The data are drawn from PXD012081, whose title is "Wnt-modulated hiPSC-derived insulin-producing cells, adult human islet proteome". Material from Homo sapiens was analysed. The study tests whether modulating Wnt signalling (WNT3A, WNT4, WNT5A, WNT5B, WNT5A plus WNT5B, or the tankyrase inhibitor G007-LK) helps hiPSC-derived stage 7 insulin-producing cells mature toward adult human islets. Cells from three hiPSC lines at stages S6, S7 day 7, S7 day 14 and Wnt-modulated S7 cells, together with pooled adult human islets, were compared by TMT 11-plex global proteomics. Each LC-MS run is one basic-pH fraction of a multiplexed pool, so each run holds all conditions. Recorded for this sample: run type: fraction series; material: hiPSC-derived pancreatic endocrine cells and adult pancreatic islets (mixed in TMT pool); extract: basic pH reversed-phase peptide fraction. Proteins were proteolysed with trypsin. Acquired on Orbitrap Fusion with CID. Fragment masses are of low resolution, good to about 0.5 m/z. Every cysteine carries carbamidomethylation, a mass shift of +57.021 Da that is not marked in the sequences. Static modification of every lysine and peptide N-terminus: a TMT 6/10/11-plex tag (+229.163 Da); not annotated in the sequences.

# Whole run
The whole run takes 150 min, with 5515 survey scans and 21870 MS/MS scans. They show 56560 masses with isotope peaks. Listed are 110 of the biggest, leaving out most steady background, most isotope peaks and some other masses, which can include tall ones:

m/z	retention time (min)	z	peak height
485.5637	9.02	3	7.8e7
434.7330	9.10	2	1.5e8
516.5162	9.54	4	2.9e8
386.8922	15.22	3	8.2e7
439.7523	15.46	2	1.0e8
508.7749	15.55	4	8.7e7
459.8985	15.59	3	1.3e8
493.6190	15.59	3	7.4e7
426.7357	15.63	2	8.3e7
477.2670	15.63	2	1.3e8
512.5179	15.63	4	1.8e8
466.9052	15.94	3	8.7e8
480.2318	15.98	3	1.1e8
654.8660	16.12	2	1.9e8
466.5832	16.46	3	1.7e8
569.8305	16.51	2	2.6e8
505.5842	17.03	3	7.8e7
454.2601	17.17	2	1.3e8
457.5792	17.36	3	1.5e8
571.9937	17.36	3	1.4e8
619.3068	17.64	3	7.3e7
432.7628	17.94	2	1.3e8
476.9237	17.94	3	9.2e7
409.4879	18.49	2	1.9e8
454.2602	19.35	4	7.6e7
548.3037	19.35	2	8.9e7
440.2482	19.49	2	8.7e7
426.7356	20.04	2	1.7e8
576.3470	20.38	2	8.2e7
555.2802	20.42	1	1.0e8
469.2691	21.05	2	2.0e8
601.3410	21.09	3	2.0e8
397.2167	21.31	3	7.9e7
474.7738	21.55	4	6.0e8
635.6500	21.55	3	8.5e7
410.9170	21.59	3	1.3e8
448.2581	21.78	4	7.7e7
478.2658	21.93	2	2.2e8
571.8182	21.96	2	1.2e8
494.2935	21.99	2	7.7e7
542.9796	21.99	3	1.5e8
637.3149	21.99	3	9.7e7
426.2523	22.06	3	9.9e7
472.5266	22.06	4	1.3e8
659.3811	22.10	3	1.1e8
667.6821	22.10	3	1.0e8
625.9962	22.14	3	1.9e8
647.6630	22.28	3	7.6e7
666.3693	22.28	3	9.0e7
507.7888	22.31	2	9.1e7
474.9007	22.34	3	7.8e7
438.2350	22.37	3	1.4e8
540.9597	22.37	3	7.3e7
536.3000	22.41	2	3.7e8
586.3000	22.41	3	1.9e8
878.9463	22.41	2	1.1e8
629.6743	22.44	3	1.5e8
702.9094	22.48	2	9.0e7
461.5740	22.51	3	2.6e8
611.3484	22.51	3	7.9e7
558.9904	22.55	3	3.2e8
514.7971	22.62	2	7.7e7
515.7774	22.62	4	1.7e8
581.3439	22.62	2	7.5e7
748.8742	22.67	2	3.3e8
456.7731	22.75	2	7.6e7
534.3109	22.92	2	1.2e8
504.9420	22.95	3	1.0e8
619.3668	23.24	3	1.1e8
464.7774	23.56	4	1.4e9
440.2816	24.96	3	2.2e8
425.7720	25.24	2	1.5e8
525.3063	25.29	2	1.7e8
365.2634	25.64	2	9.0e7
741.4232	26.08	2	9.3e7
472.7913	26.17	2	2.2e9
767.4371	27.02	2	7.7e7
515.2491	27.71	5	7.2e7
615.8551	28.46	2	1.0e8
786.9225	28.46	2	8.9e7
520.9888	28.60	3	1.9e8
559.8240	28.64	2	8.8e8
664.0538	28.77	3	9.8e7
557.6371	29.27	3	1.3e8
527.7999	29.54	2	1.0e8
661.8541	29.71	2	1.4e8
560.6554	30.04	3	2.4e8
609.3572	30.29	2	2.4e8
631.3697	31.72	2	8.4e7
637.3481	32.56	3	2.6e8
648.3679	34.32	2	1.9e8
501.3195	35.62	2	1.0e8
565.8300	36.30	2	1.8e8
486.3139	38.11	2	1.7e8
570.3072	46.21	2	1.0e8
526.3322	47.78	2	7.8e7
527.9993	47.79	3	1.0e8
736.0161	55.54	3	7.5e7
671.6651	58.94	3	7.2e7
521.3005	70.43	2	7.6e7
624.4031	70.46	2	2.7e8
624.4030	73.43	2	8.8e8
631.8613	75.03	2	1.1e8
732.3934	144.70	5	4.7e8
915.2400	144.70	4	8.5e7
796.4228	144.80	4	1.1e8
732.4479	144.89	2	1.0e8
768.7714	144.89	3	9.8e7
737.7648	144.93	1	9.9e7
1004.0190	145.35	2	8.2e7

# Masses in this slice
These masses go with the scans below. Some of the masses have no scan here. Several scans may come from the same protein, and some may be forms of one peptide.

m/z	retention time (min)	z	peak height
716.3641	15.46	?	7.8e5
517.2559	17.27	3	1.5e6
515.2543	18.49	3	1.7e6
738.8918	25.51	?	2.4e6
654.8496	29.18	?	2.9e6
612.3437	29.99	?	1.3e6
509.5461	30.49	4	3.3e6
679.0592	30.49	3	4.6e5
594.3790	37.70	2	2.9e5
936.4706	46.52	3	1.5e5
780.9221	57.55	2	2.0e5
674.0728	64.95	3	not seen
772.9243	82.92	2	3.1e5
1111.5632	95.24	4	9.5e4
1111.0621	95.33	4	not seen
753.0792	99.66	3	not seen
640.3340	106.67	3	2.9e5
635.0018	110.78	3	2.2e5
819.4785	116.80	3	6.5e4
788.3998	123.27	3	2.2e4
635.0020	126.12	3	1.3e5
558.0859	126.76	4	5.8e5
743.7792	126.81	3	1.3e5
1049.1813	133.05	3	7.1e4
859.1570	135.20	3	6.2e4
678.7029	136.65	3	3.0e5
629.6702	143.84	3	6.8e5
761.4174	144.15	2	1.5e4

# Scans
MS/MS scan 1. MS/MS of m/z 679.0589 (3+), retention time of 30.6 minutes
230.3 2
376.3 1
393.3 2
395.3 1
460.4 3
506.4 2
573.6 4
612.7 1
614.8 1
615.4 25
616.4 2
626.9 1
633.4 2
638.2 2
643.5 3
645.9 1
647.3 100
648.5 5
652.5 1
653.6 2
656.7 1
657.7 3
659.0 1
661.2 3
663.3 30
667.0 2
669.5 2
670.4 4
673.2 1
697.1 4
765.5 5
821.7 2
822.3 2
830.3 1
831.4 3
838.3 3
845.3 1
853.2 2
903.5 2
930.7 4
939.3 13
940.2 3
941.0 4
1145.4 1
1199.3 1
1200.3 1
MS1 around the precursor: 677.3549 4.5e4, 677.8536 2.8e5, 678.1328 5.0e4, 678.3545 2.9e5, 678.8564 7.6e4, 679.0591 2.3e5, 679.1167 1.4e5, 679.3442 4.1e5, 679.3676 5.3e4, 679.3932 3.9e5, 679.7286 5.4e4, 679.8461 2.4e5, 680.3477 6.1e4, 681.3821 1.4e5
Proposed peptides:
* YLHSCPESVKK | 0.99
Ion assignments:
b1 393.3
y4(2+) 460.4
b2 506.4
y6(2+) 573.6
a3 615.4
b3 643.5
y7(2+) 653.6
y8(2+) 697.1
y9(2+) 765.5

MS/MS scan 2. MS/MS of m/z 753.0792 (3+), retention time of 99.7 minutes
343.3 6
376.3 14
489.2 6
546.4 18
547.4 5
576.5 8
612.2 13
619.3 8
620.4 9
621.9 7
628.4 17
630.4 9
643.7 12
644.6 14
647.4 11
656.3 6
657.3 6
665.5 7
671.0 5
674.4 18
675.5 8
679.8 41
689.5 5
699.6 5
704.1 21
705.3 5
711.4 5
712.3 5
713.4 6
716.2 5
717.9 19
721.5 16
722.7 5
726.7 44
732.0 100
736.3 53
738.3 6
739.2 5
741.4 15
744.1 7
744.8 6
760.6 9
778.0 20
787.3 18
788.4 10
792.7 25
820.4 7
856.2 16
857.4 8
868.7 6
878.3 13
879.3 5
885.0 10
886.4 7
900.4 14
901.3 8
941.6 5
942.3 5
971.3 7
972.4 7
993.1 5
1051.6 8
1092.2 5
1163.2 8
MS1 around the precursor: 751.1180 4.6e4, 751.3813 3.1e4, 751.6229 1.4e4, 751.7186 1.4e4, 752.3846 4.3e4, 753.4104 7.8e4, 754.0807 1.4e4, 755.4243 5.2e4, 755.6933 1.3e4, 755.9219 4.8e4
Proposed peptides:
* NCDLM[Oxidation]VGNHALIQGLK | 0.99
Ion assignments:
y1 376.3
y2 489.2
y3 546.4
y3 isotope 547.4
y9(2+) 612.2
b3 619.3
b9(2+) 643.7
y4-H2O 656.3
y4-NH3 657.3
y4 674.4
y4 isotope 675.5
b10(2+) 679.8
b11-H2O(2+) 726.7
b4 732.0
b11(2+) 736.3
y5 787.3
y5 isotope 788.4
b12(2+) 792.7
b13(2+) 856.2
b14(2+) 885.0
y6 900.4
y6 isotope 901.3
b15(2+) 941.6

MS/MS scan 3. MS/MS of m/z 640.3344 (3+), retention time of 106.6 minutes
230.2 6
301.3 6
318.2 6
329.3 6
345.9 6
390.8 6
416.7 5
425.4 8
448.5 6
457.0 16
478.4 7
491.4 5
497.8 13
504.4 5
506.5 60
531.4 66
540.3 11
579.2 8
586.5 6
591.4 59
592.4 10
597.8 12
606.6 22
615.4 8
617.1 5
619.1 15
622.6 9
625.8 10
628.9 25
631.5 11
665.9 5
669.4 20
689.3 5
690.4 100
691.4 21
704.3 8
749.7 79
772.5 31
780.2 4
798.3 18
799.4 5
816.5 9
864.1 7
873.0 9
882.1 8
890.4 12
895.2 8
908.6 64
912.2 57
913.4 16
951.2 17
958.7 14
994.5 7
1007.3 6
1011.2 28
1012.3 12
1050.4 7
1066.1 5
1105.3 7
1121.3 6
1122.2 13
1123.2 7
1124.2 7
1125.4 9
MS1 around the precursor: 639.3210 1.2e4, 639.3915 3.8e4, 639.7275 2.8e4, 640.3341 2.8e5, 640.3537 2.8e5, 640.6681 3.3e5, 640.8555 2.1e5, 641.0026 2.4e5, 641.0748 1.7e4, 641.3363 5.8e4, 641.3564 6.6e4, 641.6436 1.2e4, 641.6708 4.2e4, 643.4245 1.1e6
Proposed peptides:
* TFLVW[Dioxidation]VNEEDHLR | 0.90
Ion assignments:
y3 425.4
y7(2+) 457.0
b2 478.4
b6(2+) 504.4
y8(2+) 506.5
y4 540.3
b3 591.4
b3 isotope 592.4
y9(2+) 615.4
b8(2+) 625.8
y5 669.4
b4 or b9(2+) 690.4
y6 798.3
y6 isotope 799.4
b11(2+) 816.5
b12(2+) 873.0
b5-H2O 890.4
b5 908.6
y7 912.2
y8 1011.2
y8 isotope 1012.3

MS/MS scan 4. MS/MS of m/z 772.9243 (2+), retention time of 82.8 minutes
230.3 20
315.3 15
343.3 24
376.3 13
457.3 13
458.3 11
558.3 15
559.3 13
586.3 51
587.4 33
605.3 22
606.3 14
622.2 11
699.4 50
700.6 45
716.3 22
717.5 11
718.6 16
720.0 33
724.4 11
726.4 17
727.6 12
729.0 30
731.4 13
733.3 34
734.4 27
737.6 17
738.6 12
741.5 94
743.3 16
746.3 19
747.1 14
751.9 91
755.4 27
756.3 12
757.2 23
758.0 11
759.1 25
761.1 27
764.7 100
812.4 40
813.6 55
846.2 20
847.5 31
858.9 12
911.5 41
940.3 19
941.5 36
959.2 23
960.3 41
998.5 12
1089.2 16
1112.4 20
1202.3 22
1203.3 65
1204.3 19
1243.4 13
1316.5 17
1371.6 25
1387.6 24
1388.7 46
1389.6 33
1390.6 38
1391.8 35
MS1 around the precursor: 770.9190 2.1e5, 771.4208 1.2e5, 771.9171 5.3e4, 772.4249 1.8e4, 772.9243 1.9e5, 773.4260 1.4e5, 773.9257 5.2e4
Proposed peptides:
* INELIQGNMQR | 0.99
Ion assignments:
a1 315.3
b1 343.3
b2 457.3
a3 558.3
b3 586.3
y5 605.3
b4 699.4
y6-NH3 716.3
y6-NH3 isotope 717.5
y6 733.3
prec-NH3(2+) 764.7
b5 812.4
y7 846.2
y8 959.2

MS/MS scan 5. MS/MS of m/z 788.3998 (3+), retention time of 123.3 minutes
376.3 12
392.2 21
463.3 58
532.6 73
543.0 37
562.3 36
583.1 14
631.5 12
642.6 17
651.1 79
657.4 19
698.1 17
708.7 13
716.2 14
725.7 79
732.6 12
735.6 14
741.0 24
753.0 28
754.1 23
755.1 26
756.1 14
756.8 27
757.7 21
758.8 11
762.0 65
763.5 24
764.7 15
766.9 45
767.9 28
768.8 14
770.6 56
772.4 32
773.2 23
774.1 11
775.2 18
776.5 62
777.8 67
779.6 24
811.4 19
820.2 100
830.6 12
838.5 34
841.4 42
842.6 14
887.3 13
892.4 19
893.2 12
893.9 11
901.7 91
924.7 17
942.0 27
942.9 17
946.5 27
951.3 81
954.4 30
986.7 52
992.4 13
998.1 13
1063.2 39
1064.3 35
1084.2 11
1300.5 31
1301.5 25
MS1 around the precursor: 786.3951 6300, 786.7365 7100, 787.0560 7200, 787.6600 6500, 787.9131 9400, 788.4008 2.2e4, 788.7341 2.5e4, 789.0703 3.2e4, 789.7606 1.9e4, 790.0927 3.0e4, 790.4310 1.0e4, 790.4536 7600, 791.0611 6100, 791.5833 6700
Proposed peptides:
* QIADLANEDTPQLYVACGR | 0.99
Ion assignments:
y3 392.2
y4 463.3
y9(2+) 532.6
y5 562.3
y10(2+) 583.1
b10(2+) 651.1
b4 657.4
y6 725.7
y13-H2O(2+) 753.0
y13(2+) 762.0
b12(2+) 763.5
b5 770.6
b13(2+) 820.2
y7 838.5
b6 841.4
b6 isotope 842.6
b14(2+) 901.7
b15-H2O(2+) 942.0
b15(2+) 951.3
b16(2+) 986.7
b10 1300.5
b10 isotope 1301.5

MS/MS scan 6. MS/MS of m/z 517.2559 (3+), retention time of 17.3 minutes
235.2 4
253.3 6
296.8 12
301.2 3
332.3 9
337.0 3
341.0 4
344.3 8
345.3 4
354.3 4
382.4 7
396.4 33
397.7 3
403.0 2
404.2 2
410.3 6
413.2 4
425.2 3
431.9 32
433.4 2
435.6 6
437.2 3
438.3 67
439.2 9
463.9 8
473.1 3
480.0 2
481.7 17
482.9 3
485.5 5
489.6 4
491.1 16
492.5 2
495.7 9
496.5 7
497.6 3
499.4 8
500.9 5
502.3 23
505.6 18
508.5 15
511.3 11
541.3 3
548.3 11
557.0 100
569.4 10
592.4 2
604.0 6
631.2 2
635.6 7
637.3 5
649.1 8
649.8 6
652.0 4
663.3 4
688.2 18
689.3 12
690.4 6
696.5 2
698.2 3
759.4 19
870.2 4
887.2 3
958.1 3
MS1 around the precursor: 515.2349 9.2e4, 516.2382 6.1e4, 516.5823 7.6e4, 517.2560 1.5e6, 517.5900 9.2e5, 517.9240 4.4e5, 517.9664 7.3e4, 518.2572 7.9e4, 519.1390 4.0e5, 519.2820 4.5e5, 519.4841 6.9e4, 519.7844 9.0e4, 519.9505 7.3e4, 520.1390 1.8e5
Proposed peptides:
* AHPGAQAFQCPH | 0.99
Ion assignments:
y2-H2O 235.2
y2 253.3
b4(2+) 296.8
b1 301.2
b5(2+) 332.3
b6(2+) 396.4
a2 410.3
y3 413.2
b7(2+) 431.9
b2 438.3
b2 isotope 439.2
y8(2+) 480.0
b8(2+) 505.6
y9(2+) 508.5
prec-H2O(3+) 511.3
y4 541.3
y10(2+) 557.0
b9(2+) 569.4
b4 592.4
b5 663.3
y5 688.2
y6 759.4

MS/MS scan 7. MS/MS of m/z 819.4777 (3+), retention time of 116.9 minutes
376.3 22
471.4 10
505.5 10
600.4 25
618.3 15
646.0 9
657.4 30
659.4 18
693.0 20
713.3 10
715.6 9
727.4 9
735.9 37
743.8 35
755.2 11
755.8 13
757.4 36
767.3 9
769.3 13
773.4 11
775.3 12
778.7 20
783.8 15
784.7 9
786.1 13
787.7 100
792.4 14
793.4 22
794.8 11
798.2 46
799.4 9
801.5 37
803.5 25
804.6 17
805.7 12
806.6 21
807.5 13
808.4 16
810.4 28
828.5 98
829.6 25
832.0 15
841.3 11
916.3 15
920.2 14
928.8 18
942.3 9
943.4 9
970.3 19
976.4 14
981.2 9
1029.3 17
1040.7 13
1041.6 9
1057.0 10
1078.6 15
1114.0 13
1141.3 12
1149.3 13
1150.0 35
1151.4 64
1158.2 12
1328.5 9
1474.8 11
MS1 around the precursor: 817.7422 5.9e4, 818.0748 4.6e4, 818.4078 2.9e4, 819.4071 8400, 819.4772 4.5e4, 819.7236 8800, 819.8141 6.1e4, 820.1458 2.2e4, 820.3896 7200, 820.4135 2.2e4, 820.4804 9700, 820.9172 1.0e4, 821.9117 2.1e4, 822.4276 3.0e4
Proposed peptides:
* AGIEIQEGKEDPLLEK | 0.99
Ion assignments:
y1 376.3
b3 471.4
b8-H2O(2+) or y2 505.5
b4 or y3-H2O 600.4
y3 618.3
b9(2+) 693.0
y8(2+) 715.6
y9(2+) 743.8
b10(2+) 757.4
y10(2+) 808.4
y5-H2O 810.4
y5 828.5
y5 isotope 829.6
b6 841.3
b13(2+) or y12-H2O(2+) 920.2
y6 943.4
y15(2+) 1078.6

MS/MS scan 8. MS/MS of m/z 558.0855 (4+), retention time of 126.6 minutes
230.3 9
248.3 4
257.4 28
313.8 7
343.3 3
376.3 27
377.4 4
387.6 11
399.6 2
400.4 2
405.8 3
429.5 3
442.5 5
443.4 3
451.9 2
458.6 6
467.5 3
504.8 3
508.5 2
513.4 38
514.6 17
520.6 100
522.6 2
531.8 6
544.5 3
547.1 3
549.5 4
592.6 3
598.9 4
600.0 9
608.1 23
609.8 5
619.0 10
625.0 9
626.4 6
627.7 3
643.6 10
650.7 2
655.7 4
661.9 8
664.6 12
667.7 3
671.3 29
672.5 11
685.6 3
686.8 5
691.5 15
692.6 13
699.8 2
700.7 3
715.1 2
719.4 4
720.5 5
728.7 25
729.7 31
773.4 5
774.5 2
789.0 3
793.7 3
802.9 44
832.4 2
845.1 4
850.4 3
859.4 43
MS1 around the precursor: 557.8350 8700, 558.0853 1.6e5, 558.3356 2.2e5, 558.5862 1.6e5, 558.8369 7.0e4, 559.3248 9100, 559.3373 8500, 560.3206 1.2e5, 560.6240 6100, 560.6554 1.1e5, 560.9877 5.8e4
Proposed peptides:
* LVNN[Deamidated]GEKLEFLHK | 0.85
* LVN[Deamidated]NGEKLEFLHK | 0.10
Ion assignments, taking the likeliest candidate:
y2(2+) 257.4
b1 343.3
y1 376.3
y1 isotope 377.4
y4(2+) 387.6
b2 442.5
y6(2+) 508.5
y2 513.4
y2 isotope 514.6
y9(3+) 520.6
b7(2+) 608.1
b12(3+) 619.0
y3 626.4
b8(2+) 664.6
b4 671.3
b4 isotope 672.5
b9(2+) or b5 728.7
b10(2+) 802.9
b11(2+) 859.4

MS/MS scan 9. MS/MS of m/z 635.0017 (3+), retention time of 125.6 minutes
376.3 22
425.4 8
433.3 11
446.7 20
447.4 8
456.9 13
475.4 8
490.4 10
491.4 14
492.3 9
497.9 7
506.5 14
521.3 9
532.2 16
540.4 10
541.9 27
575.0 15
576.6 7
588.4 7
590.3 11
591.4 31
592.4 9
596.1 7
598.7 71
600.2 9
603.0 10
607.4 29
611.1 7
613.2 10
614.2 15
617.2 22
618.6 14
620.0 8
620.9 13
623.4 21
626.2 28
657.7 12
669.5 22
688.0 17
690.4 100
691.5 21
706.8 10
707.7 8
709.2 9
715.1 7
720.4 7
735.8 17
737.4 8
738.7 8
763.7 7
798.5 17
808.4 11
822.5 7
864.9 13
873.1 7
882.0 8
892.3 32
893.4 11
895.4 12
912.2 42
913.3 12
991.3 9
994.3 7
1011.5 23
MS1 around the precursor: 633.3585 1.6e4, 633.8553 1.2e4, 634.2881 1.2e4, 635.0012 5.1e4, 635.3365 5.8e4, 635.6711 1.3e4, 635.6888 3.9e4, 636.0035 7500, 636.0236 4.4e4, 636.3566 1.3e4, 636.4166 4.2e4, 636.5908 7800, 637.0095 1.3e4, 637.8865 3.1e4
Relative to scan 3, the neutral mass is about 16.00 Da lighter. Shared peaks include scan 3's b3, y3, y4, y6, y7, y7(2+), y8 and y8(2+). Shifted by that mass, divided by the ion's charge: that scan's b5 to 892.3, b11(2+) to 808.4, b12(2+) to 864.9, y9(2+) to 607.4.
Proposed peptides:
* TFLVW[Oxidation]VNEEDHLR | 0.90
Ion assignments:
y3 425.4
y7(2+) 456.9
y8(2+) 506.5
y4 540.4
b3 591.4
b3 isotope 592.4
y9(2+) 607.4
b4 690.4
b4 isotope 691.5
y6 798.5
b11(2+) 808.4
b12(2+) 864.9
b5 892.3
b5 isotope 893.4
y7 912.2
y7 isotope 913.3
y8 1011.5

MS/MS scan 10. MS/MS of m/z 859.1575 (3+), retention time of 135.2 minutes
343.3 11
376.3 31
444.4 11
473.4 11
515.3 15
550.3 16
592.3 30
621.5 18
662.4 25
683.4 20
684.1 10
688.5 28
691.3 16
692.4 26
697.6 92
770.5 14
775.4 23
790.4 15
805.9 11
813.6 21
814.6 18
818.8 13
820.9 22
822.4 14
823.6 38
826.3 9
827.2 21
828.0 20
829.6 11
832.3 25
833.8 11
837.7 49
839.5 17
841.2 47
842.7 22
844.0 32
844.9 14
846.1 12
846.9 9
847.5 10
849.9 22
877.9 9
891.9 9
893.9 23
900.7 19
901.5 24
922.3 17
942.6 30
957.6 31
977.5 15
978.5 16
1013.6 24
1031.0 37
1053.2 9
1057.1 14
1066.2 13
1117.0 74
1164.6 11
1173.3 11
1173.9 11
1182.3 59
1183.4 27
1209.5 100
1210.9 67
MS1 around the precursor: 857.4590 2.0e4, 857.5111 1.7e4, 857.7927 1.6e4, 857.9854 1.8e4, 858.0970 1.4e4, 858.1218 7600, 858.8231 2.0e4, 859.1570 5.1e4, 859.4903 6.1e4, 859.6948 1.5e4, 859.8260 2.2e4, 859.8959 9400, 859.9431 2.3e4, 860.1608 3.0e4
Proposed peptides:
* ITAFLSSSKPYTEAASSK | 0.99
Ion assignments:
b1 343.3
y1 376.3
b2 444.4
b3 515.3
y3 550.3
b4 662.4
b9-H2O(2+) 688.5
y5 692.4
b9(2+) 697.6
y10(2+) 770.5
b5 775.4
b12(2+) 877.9
b13(2+) 942.6
y14(2+) 957.6
b14(2+) 978.5
b15(2+) 1013.6
y15(2+) 1031.0
b16(2+) 1057.1
y17(2+) 1117.0

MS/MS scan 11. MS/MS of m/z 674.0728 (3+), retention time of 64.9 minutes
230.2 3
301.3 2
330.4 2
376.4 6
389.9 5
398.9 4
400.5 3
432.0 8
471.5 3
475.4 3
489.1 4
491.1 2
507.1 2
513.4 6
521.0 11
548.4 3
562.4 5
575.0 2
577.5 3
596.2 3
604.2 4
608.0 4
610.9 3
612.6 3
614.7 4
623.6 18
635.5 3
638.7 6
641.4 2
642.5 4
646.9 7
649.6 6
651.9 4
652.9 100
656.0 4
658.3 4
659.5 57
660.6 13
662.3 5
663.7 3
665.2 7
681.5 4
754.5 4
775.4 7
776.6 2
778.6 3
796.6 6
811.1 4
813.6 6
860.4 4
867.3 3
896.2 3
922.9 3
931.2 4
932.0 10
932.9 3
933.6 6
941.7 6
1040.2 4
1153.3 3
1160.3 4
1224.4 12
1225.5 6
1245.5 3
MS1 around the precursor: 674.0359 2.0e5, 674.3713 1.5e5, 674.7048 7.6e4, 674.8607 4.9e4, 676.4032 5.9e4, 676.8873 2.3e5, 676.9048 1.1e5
Proposed peptides:
* AVLYVPGNDEKK | 0.90
Ion assignments:
b1 301.3
y1 376.4
b2 400.5
y3(2+) 432.0
b3 513.4
y6(2+) 575.0
y7(2+) 623.6
b4-NH3 659.5
b4-NH3 isotope 660.6
y9(2+) 754.5
y10(2+) 811.1

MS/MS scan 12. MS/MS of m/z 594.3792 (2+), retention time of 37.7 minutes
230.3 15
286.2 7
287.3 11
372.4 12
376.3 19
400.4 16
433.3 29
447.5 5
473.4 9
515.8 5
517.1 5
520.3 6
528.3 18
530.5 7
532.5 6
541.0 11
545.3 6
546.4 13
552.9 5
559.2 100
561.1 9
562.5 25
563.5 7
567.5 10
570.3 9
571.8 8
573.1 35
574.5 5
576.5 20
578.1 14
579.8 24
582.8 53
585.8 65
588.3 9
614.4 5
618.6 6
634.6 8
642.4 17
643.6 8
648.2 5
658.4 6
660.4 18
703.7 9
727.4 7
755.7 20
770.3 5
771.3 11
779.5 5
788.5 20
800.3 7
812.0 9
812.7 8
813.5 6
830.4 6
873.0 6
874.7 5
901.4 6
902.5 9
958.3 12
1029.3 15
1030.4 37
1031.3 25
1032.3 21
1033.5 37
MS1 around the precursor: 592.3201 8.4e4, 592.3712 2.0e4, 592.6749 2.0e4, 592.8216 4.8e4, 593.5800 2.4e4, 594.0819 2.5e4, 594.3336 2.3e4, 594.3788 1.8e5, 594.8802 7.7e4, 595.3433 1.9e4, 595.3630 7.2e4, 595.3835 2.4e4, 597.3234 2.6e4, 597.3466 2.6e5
Proposed peptides:
* GIQNLGK | 0.99
Ion assignments:
b1 287.3
a2 372.4
y1 376.3
b2 400.4
y2 433.3
b3 528.3
y3 546.4
prec-H2O(2+) 585.8
a4 614.4
b4 642.4
b4 isotope 643.6
y4 660.4
a5 727.4
y5 788.5
y6 901.4

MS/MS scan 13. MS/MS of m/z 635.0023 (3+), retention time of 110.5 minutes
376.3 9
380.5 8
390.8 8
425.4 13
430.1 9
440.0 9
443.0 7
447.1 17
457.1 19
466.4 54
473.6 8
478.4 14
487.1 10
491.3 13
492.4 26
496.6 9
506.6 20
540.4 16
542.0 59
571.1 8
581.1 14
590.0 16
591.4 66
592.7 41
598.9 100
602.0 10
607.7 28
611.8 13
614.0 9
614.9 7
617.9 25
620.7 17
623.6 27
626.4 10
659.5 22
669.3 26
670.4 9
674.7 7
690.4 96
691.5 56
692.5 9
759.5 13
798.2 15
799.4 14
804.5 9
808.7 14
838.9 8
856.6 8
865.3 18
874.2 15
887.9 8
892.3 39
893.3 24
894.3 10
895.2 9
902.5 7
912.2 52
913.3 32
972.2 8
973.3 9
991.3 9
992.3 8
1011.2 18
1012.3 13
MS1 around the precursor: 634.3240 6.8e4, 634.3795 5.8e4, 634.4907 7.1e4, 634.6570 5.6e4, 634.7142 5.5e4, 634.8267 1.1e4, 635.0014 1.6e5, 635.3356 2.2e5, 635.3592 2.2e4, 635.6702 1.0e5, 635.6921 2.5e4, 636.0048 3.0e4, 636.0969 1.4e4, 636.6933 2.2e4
Same precursor as scan 9, but 15 min earlier. Shared peaks include that scan's b5, b11(2+), y3, y4, y6, y7, y7(2+) and y8(2+).
Proposed peptides:
* TFLVW[Oxidation]VNEEDHLR | 0.90
Ion assignments:
y6-H2O(2+) 390.8
y3 425.4
y7(2+) 457.1
b2 478.4
b6(2+) 496.6
y8(2+) 506.6
y4 540.4
b3 591.4
b8(2+) 617.9
y5 669.3
y5 isotope 670.4
b4 690.4
b4 isotope 691.5
y6 798.2
b11(2+) 808.7
b5 892.3
b5 isotope 893.3
y7 912.2
y7 isotope 913.3

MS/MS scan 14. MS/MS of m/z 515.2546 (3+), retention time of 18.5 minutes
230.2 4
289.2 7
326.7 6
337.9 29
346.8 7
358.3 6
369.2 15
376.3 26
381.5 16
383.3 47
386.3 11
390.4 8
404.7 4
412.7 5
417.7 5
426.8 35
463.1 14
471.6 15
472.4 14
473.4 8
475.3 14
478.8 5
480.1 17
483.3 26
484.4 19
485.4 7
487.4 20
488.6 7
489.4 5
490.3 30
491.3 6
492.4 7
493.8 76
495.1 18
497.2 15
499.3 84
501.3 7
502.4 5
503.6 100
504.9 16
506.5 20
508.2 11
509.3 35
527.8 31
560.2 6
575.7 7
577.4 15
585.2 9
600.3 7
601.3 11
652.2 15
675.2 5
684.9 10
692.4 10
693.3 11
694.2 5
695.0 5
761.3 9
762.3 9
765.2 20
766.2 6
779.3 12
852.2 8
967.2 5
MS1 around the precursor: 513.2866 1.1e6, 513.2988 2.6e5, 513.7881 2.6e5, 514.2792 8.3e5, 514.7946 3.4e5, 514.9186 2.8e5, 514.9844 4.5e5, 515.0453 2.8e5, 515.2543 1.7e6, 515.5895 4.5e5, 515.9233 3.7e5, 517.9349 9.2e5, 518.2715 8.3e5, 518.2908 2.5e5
Proposed peptides:
* DM[Oxidation]CLSDSNK | 0.99
Ion assignments:
y3(2+) 289.2
y4-H2O(2+) 337.9
y4(2+) 346.8
y1-H2O 358.3
y1 376.3
b4(2+) 383.3
y5(2+) 390.4
b5-H2O(2+) 417.7
b5(2+) 426.8
b6-H2O(2+) 475.3
y2 490.3
y2 isotope 491.3
prec-H2O(3+) 509.3
b7(2+) 527.8
b8-H2O(2+) 575.7
y3 577.4
y8(2+) 600.3
b3 652.2
y4 692.4
b4 765.2
b4 isotope 766.2
y5 779.3

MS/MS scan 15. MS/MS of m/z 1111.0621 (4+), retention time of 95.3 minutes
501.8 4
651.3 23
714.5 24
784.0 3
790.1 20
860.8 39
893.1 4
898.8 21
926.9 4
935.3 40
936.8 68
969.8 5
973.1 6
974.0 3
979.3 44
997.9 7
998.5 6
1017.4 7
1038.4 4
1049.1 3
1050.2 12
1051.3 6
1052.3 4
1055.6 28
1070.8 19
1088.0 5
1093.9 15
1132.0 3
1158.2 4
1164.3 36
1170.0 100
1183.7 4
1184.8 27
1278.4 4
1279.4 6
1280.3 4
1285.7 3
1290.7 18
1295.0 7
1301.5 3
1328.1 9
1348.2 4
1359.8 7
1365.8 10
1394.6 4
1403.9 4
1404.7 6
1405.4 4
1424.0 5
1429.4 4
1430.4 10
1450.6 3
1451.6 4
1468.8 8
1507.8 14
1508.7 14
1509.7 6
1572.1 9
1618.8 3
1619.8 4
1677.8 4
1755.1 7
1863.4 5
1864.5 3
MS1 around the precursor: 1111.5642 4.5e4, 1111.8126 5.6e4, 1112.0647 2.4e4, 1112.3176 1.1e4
Proposed peptides:
* HGGYKPSDEHKTDLNPDNLQGGDDLDPNYVLSSR | 0.90
Ion assignments:
b8(2+) 651.3
b17(3+) 860.8
y8 935.3
b20(3+) 979.3
y9 1050.2
y9 isotope 1051.3
b13(2+) 1070.8
b26(3+) 1170.0
y11 1278.4
y13 1450.6
y14 1507.8
y14 isotope 1508.7

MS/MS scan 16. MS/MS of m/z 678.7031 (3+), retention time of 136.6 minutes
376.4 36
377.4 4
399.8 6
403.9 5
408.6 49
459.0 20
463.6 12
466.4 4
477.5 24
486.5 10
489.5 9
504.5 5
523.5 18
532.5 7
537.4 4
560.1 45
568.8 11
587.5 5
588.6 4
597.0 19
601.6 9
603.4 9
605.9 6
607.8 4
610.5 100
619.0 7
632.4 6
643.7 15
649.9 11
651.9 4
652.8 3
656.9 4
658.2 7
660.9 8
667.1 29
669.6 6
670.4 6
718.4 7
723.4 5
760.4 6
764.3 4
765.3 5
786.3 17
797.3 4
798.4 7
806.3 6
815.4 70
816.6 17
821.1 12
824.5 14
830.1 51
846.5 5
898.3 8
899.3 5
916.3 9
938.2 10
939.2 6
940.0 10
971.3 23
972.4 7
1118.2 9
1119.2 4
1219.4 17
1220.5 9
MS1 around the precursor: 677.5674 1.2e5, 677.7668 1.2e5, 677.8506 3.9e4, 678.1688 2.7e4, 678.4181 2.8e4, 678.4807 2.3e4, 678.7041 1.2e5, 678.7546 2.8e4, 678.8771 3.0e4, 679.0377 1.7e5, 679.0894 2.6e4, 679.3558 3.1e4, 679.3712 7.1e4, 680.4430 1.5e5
Proposed peptides:
* TGTAYTFFTPN[Deamidated]NIK | 0.75
* TGTAYTFFTPNN[Deamidated]IK | 0.20
Ion assignments, taking the likeliest candidate:
y1 376.4
y1 isotope 377.4
y5(2+) 408.6
y6(2+) 459.0
b7-H2O(2+) 477.5
b7(2+) 486.5
y2 or b3 489.5
b8(2+) 560.1
y8-H2O(2+) 597.0
b9-H2O(2+) 601.6
y3 603.4
y8(2+) 605.9
b9(2+) 610.5
b10-H2O(2+) 649.9
y4 718.4
b5 723.4
b6-H2O 806.3
y5 815.4
y5 isotope 816.6
b13-H2O(2+) 821.1
b6 824.5
b13(2+) 830.1
y6 916.3

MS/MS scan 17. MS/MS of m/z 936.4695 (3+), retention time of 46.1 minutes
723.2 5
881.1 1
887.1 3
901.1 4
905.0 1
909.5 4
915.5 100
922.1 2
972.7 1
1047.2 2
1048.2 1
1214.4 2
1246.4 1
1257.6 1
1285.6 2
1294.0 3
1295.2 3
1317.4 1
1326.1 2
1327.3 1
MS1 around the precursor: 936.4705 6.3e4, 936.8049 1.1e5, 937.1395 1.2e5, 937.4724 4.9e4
Proposed peptides:
* SSGGM[Oxidation]QATPATEGLARPQAPSSSAFR | 0.60
* something unlisted | 0.40
Ion assignments:
y14(2+) 723.2

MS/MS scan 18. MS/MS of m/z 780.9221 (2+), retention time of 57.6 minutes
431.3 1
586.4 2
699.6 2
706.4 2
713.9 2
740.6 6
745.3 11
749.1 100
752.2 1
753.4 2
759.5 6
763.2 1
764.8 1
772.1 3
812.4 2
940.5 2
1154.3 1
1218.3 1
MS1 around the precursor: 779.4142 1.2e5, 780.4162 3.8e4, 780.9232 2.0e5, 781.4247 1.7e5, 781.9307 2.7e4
Against scan 4, the neutral mass is about 16.00 Da heavier. Shared peaks include that scan's b4 and b5. Shifted by that mass: scan 4's y6 to 749.1.
Proposed peptides:
* INELIQGNM[Oxidation]QR | 0.99
Ion assignments:
b4 699.6
y6 749.1
prec-H2O(2+) 772.1
b5 812.4
b6 940.5

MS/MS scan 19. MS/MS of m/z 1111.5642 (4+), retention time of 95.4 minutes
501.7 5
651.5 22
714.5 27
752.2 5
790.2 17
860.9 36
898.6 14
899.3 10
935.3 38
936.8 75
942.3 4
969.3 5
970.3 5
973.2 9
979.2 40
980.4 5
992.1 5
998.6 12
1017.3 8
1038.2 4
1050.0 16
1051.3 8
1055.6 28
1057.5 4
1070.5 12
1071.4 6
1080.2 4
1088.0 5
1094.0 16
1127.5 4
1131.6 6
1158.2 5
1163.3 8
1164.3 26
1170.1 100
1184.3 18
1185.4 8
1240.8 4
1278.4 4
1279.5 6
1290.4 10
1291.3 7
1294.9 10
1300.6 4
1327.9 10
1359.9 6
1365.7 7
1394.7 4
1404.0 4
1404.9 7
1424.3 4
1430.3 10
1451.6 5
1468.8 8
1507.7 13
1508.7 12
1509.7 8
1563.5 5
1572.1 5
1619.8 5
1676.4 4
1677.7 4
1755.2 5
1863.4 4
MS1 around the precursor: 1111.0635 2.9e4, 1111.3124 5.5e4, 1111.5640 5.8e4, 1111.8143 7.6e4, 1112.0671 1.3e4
Proposed peptides:
* HGGYKPSDEHKTDLNPDNLQGGDDLDPNYVLSSR with an M+2 precursor | 0.45
* HGGYKPSDEHKTDLNPDNLQGGDDLDPN[Deamidated]YVLSSR with an M+1 precursor | 0.40
Ion assignments, taking the likeliest candidate:
b17(3+) 860.9
b18(3+) 898.6
y8 935.3
b20(3+) 979.2
b13(2+) or a6 1070.5
y10 1163.3
b15(2+) 1184.3
y11 1278.4
b17(2+) 1290.4
b8 1300.6
b19-H2O(2+) 1394.7
y14 1507.7
y14 isotope 1508.7

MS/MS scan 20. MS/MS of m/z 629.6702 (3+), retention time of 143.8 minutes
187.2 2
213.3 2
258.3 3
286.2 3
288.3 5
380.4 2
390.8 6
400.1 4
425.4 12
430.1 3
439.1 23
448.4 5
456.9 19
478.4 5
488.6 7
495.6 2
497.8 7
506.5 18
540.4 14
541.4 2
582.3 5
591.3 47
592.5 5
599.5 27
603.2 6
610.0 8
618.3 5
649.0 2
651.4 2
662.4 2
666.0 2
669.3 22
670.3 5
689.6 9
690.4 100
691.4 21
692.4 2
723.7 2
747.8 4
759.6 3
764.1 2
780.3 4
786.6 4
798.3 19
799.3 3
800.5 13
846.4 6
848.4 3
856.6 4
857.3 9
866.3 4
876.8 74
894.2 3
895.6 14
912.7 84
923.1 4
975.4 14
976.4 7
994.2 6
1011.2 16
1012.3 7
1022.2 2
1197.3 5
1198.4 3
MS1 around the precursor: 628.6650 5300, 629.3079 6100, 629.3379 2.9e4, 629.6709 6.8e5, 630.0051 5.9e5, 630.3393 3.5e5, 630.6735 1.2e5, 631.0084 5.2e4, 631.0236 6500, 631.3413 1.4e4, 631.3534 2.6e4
Relative to scan 9, this peptide measures about 15.99 Da lighter. Recurring here: that scan's b3, b4, y3, y4, y6, y7, y7(2+) and y8(2+). Moved by the same mass, divided by the ion's charge: that scan's b5 to 876.8, b11(2+) to 800.5, b12(2+) to 857.3, y9(2+) to 599.5.
Proposed peptides:
* TFLVWVNEEDHLR | 0.99
Ion assignments:
y2 288.3
y3 425.4
y7(2+) 456.9
b2 478.4
y8(2+) 506.5
y4 540.4
y4 isotope 541.4
b3 591.3
y9(2+) 599.5
b8(2+) 610.0
y10(2+) 649.0
y5-H2O 651.4
y5 669.3
y5 isotope 670.3
b4 690.4
b4 isotope 691.4
y6 798.3
y6 isotope 799.3
b11(2+) 800.5
b12(2+) 857.3
b5 876.8
y7 912.7
b6 975.4
b6 isotope 976.4

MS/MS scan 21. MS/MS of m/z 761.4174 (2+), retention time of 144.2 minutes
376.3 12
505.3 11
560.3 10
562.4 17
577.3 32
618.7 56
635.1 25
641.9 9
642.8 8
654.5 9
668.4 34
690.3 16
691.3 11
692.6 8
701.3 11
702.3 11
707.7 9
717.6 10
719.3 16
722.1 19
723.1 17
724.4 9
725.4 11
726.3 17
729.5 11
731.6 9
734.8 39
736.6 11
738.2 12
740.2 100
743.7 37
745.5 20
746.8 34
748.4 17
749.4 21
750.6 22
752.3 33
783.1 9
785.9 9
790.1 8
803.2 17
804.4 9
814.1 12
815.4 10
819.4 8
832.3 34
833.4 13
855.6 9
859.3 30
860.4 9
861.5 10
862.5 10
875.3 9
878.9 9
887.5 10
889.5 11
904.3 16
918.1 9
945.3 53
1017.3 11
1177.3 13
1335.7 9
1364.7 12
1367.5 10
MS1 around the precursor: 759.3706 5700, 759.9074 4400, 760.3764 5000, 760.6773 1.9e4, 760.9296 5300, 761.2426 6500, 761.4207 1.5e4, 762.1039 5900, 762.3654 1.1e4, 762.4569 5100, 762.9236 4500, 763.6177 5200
Proposed peptides:
* DCLTLIPAFSR | 0.99
Ion assignments:
b2 505.3
y5 577.3
y6 690.3
b4-H2O 701.3
b4 719.3
prec-H2O(2+) 752.3
y7 803.2
y7 isotope 804.4
b5 832.3
b5 isotope 833.4
y8 904.3
b6 945.3
y9 1017.3
y10 1177.3

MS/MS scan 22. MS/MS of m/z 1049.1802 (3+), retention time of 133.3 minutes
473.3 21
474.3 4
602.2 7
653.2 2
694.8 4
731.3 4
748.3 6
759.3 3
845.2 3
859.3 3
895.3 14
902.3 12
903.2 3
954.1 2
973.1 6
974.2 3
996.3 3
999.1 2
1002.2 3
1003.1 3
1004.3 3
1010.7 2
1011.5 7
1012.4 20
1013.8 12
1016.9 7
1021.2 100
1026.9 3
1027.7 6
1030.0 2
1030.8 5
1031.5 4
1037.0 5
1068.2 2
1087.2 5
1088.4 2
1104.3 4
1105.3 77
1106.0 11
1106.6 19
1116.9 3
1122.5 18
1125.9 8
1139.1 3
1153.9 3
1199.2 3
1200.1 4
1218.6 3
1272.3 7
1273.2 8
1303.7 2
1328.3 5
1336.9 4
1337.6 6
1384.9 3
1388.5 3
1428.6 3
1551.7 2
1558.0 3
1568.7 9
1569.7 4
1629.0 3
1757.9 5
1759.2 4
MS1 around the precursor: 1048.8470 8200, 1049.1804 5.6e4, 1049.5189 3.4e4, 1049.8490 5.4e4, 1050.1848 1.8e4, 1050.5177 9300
Proposed peptides: not identified

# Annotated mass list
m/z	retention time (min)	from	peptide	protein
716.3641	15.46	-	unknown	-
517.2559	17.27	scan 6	AHPGAQAFQCPH	ZNF219
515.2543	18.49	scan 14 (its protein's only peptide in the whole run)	DM[Oxidation]CLSDSNK	SV2A (rests on one peptide)
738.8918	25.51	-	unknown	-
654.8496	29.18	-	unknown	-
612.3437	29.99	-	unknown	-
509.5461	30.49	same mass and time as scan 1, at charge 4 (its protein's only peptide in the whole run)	YLHSCPESVKK	NT5DC1 (rests on one peptide)
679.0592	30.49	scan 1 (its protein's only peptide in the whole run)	YLHSCPESVKK	NT5DC1 (rests on one peptide)
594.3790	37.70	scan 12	GIQNLGK	SACS
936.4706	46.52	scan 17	SSGGM[Oxidation]QATPATEGLARPQAPSSSAFR (uncertain)	ZNF219, if the peptide is right
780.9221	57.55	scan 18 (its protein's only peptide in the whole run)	INELIQGNM[Oxidation]QR	SAP130 (rests on one peptide)
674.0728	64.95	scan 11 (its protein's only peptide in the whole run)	AVLYVPGNDEKK	CLYBL (rests on one peptide)
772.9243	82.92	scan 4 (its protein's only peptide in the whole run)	INELIQGNMQR	SAP130 (rests on one peptide)
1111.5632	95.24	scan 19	HGGYKPSDEHKTDLNPDNLQGGDDLDPNYVLSSR with an M+2 precursor (uncertain)	CKB
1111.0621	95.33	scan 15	HGGYKPSDEHKTDLNPDNLQGGDDLDPNYVLSSR	CKB
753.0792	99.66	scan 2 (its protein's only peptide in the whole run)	NCDLM[Oxidation]VGNHALIQGLK	UGT8 (rests on one peptide)
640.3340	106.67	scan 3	TFLVW[Dioxidation]VNEEDHLR	CKB
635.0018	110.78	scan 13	TFLVW[Oxidation]VNEEDHLR	CKB
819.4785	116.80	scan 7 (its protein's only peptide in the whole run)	AGIEIQEGKEDPLLEK	MTMR3 (rests on one peptide)
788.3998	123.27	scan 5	QIADLANEDTPQLYVACGR	SF3B3
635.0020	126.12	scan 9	TFLVW[Oxidation]VNEEDHLR	CKB
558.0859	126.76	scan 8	LVNN[Deamidated]GEKLEFLHK (site uncertain)	SF3B3
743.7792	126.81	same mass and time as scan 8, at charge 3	LVNN[Deamidated]GEKLEFLHK (site uncertain)	SF3B3
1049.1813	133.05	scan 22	unknown	-
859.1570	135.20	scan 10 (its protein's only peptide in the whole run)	ITAFLSSSKPYTEAASSK	URB2 (rests on one peptide)
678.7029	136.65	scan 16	TGTAYTFFTPN[Deamidated]NIK (site uncertain)	DDX5
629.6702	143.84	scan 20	TFLVWVNEEDHLR	CKB
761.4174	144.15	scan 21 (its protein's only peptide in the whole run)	DCLTLIPAFSR	NDOR1 (rests on one peptide)

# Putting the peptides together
- Scans 3, 9, 13, 15, 19 and 20: 2 peptides of Creatine kinase B-type (CKB, P12277). These scans cover residues 97-130 and 224-236 of its 381 residues.
- Scans 5 and 8: 2 peptides of Splicing factor 3B subunit 3 (SF3B3, Q15393). These scans cover residues 411-429 and 930-942 of its 1217 residues.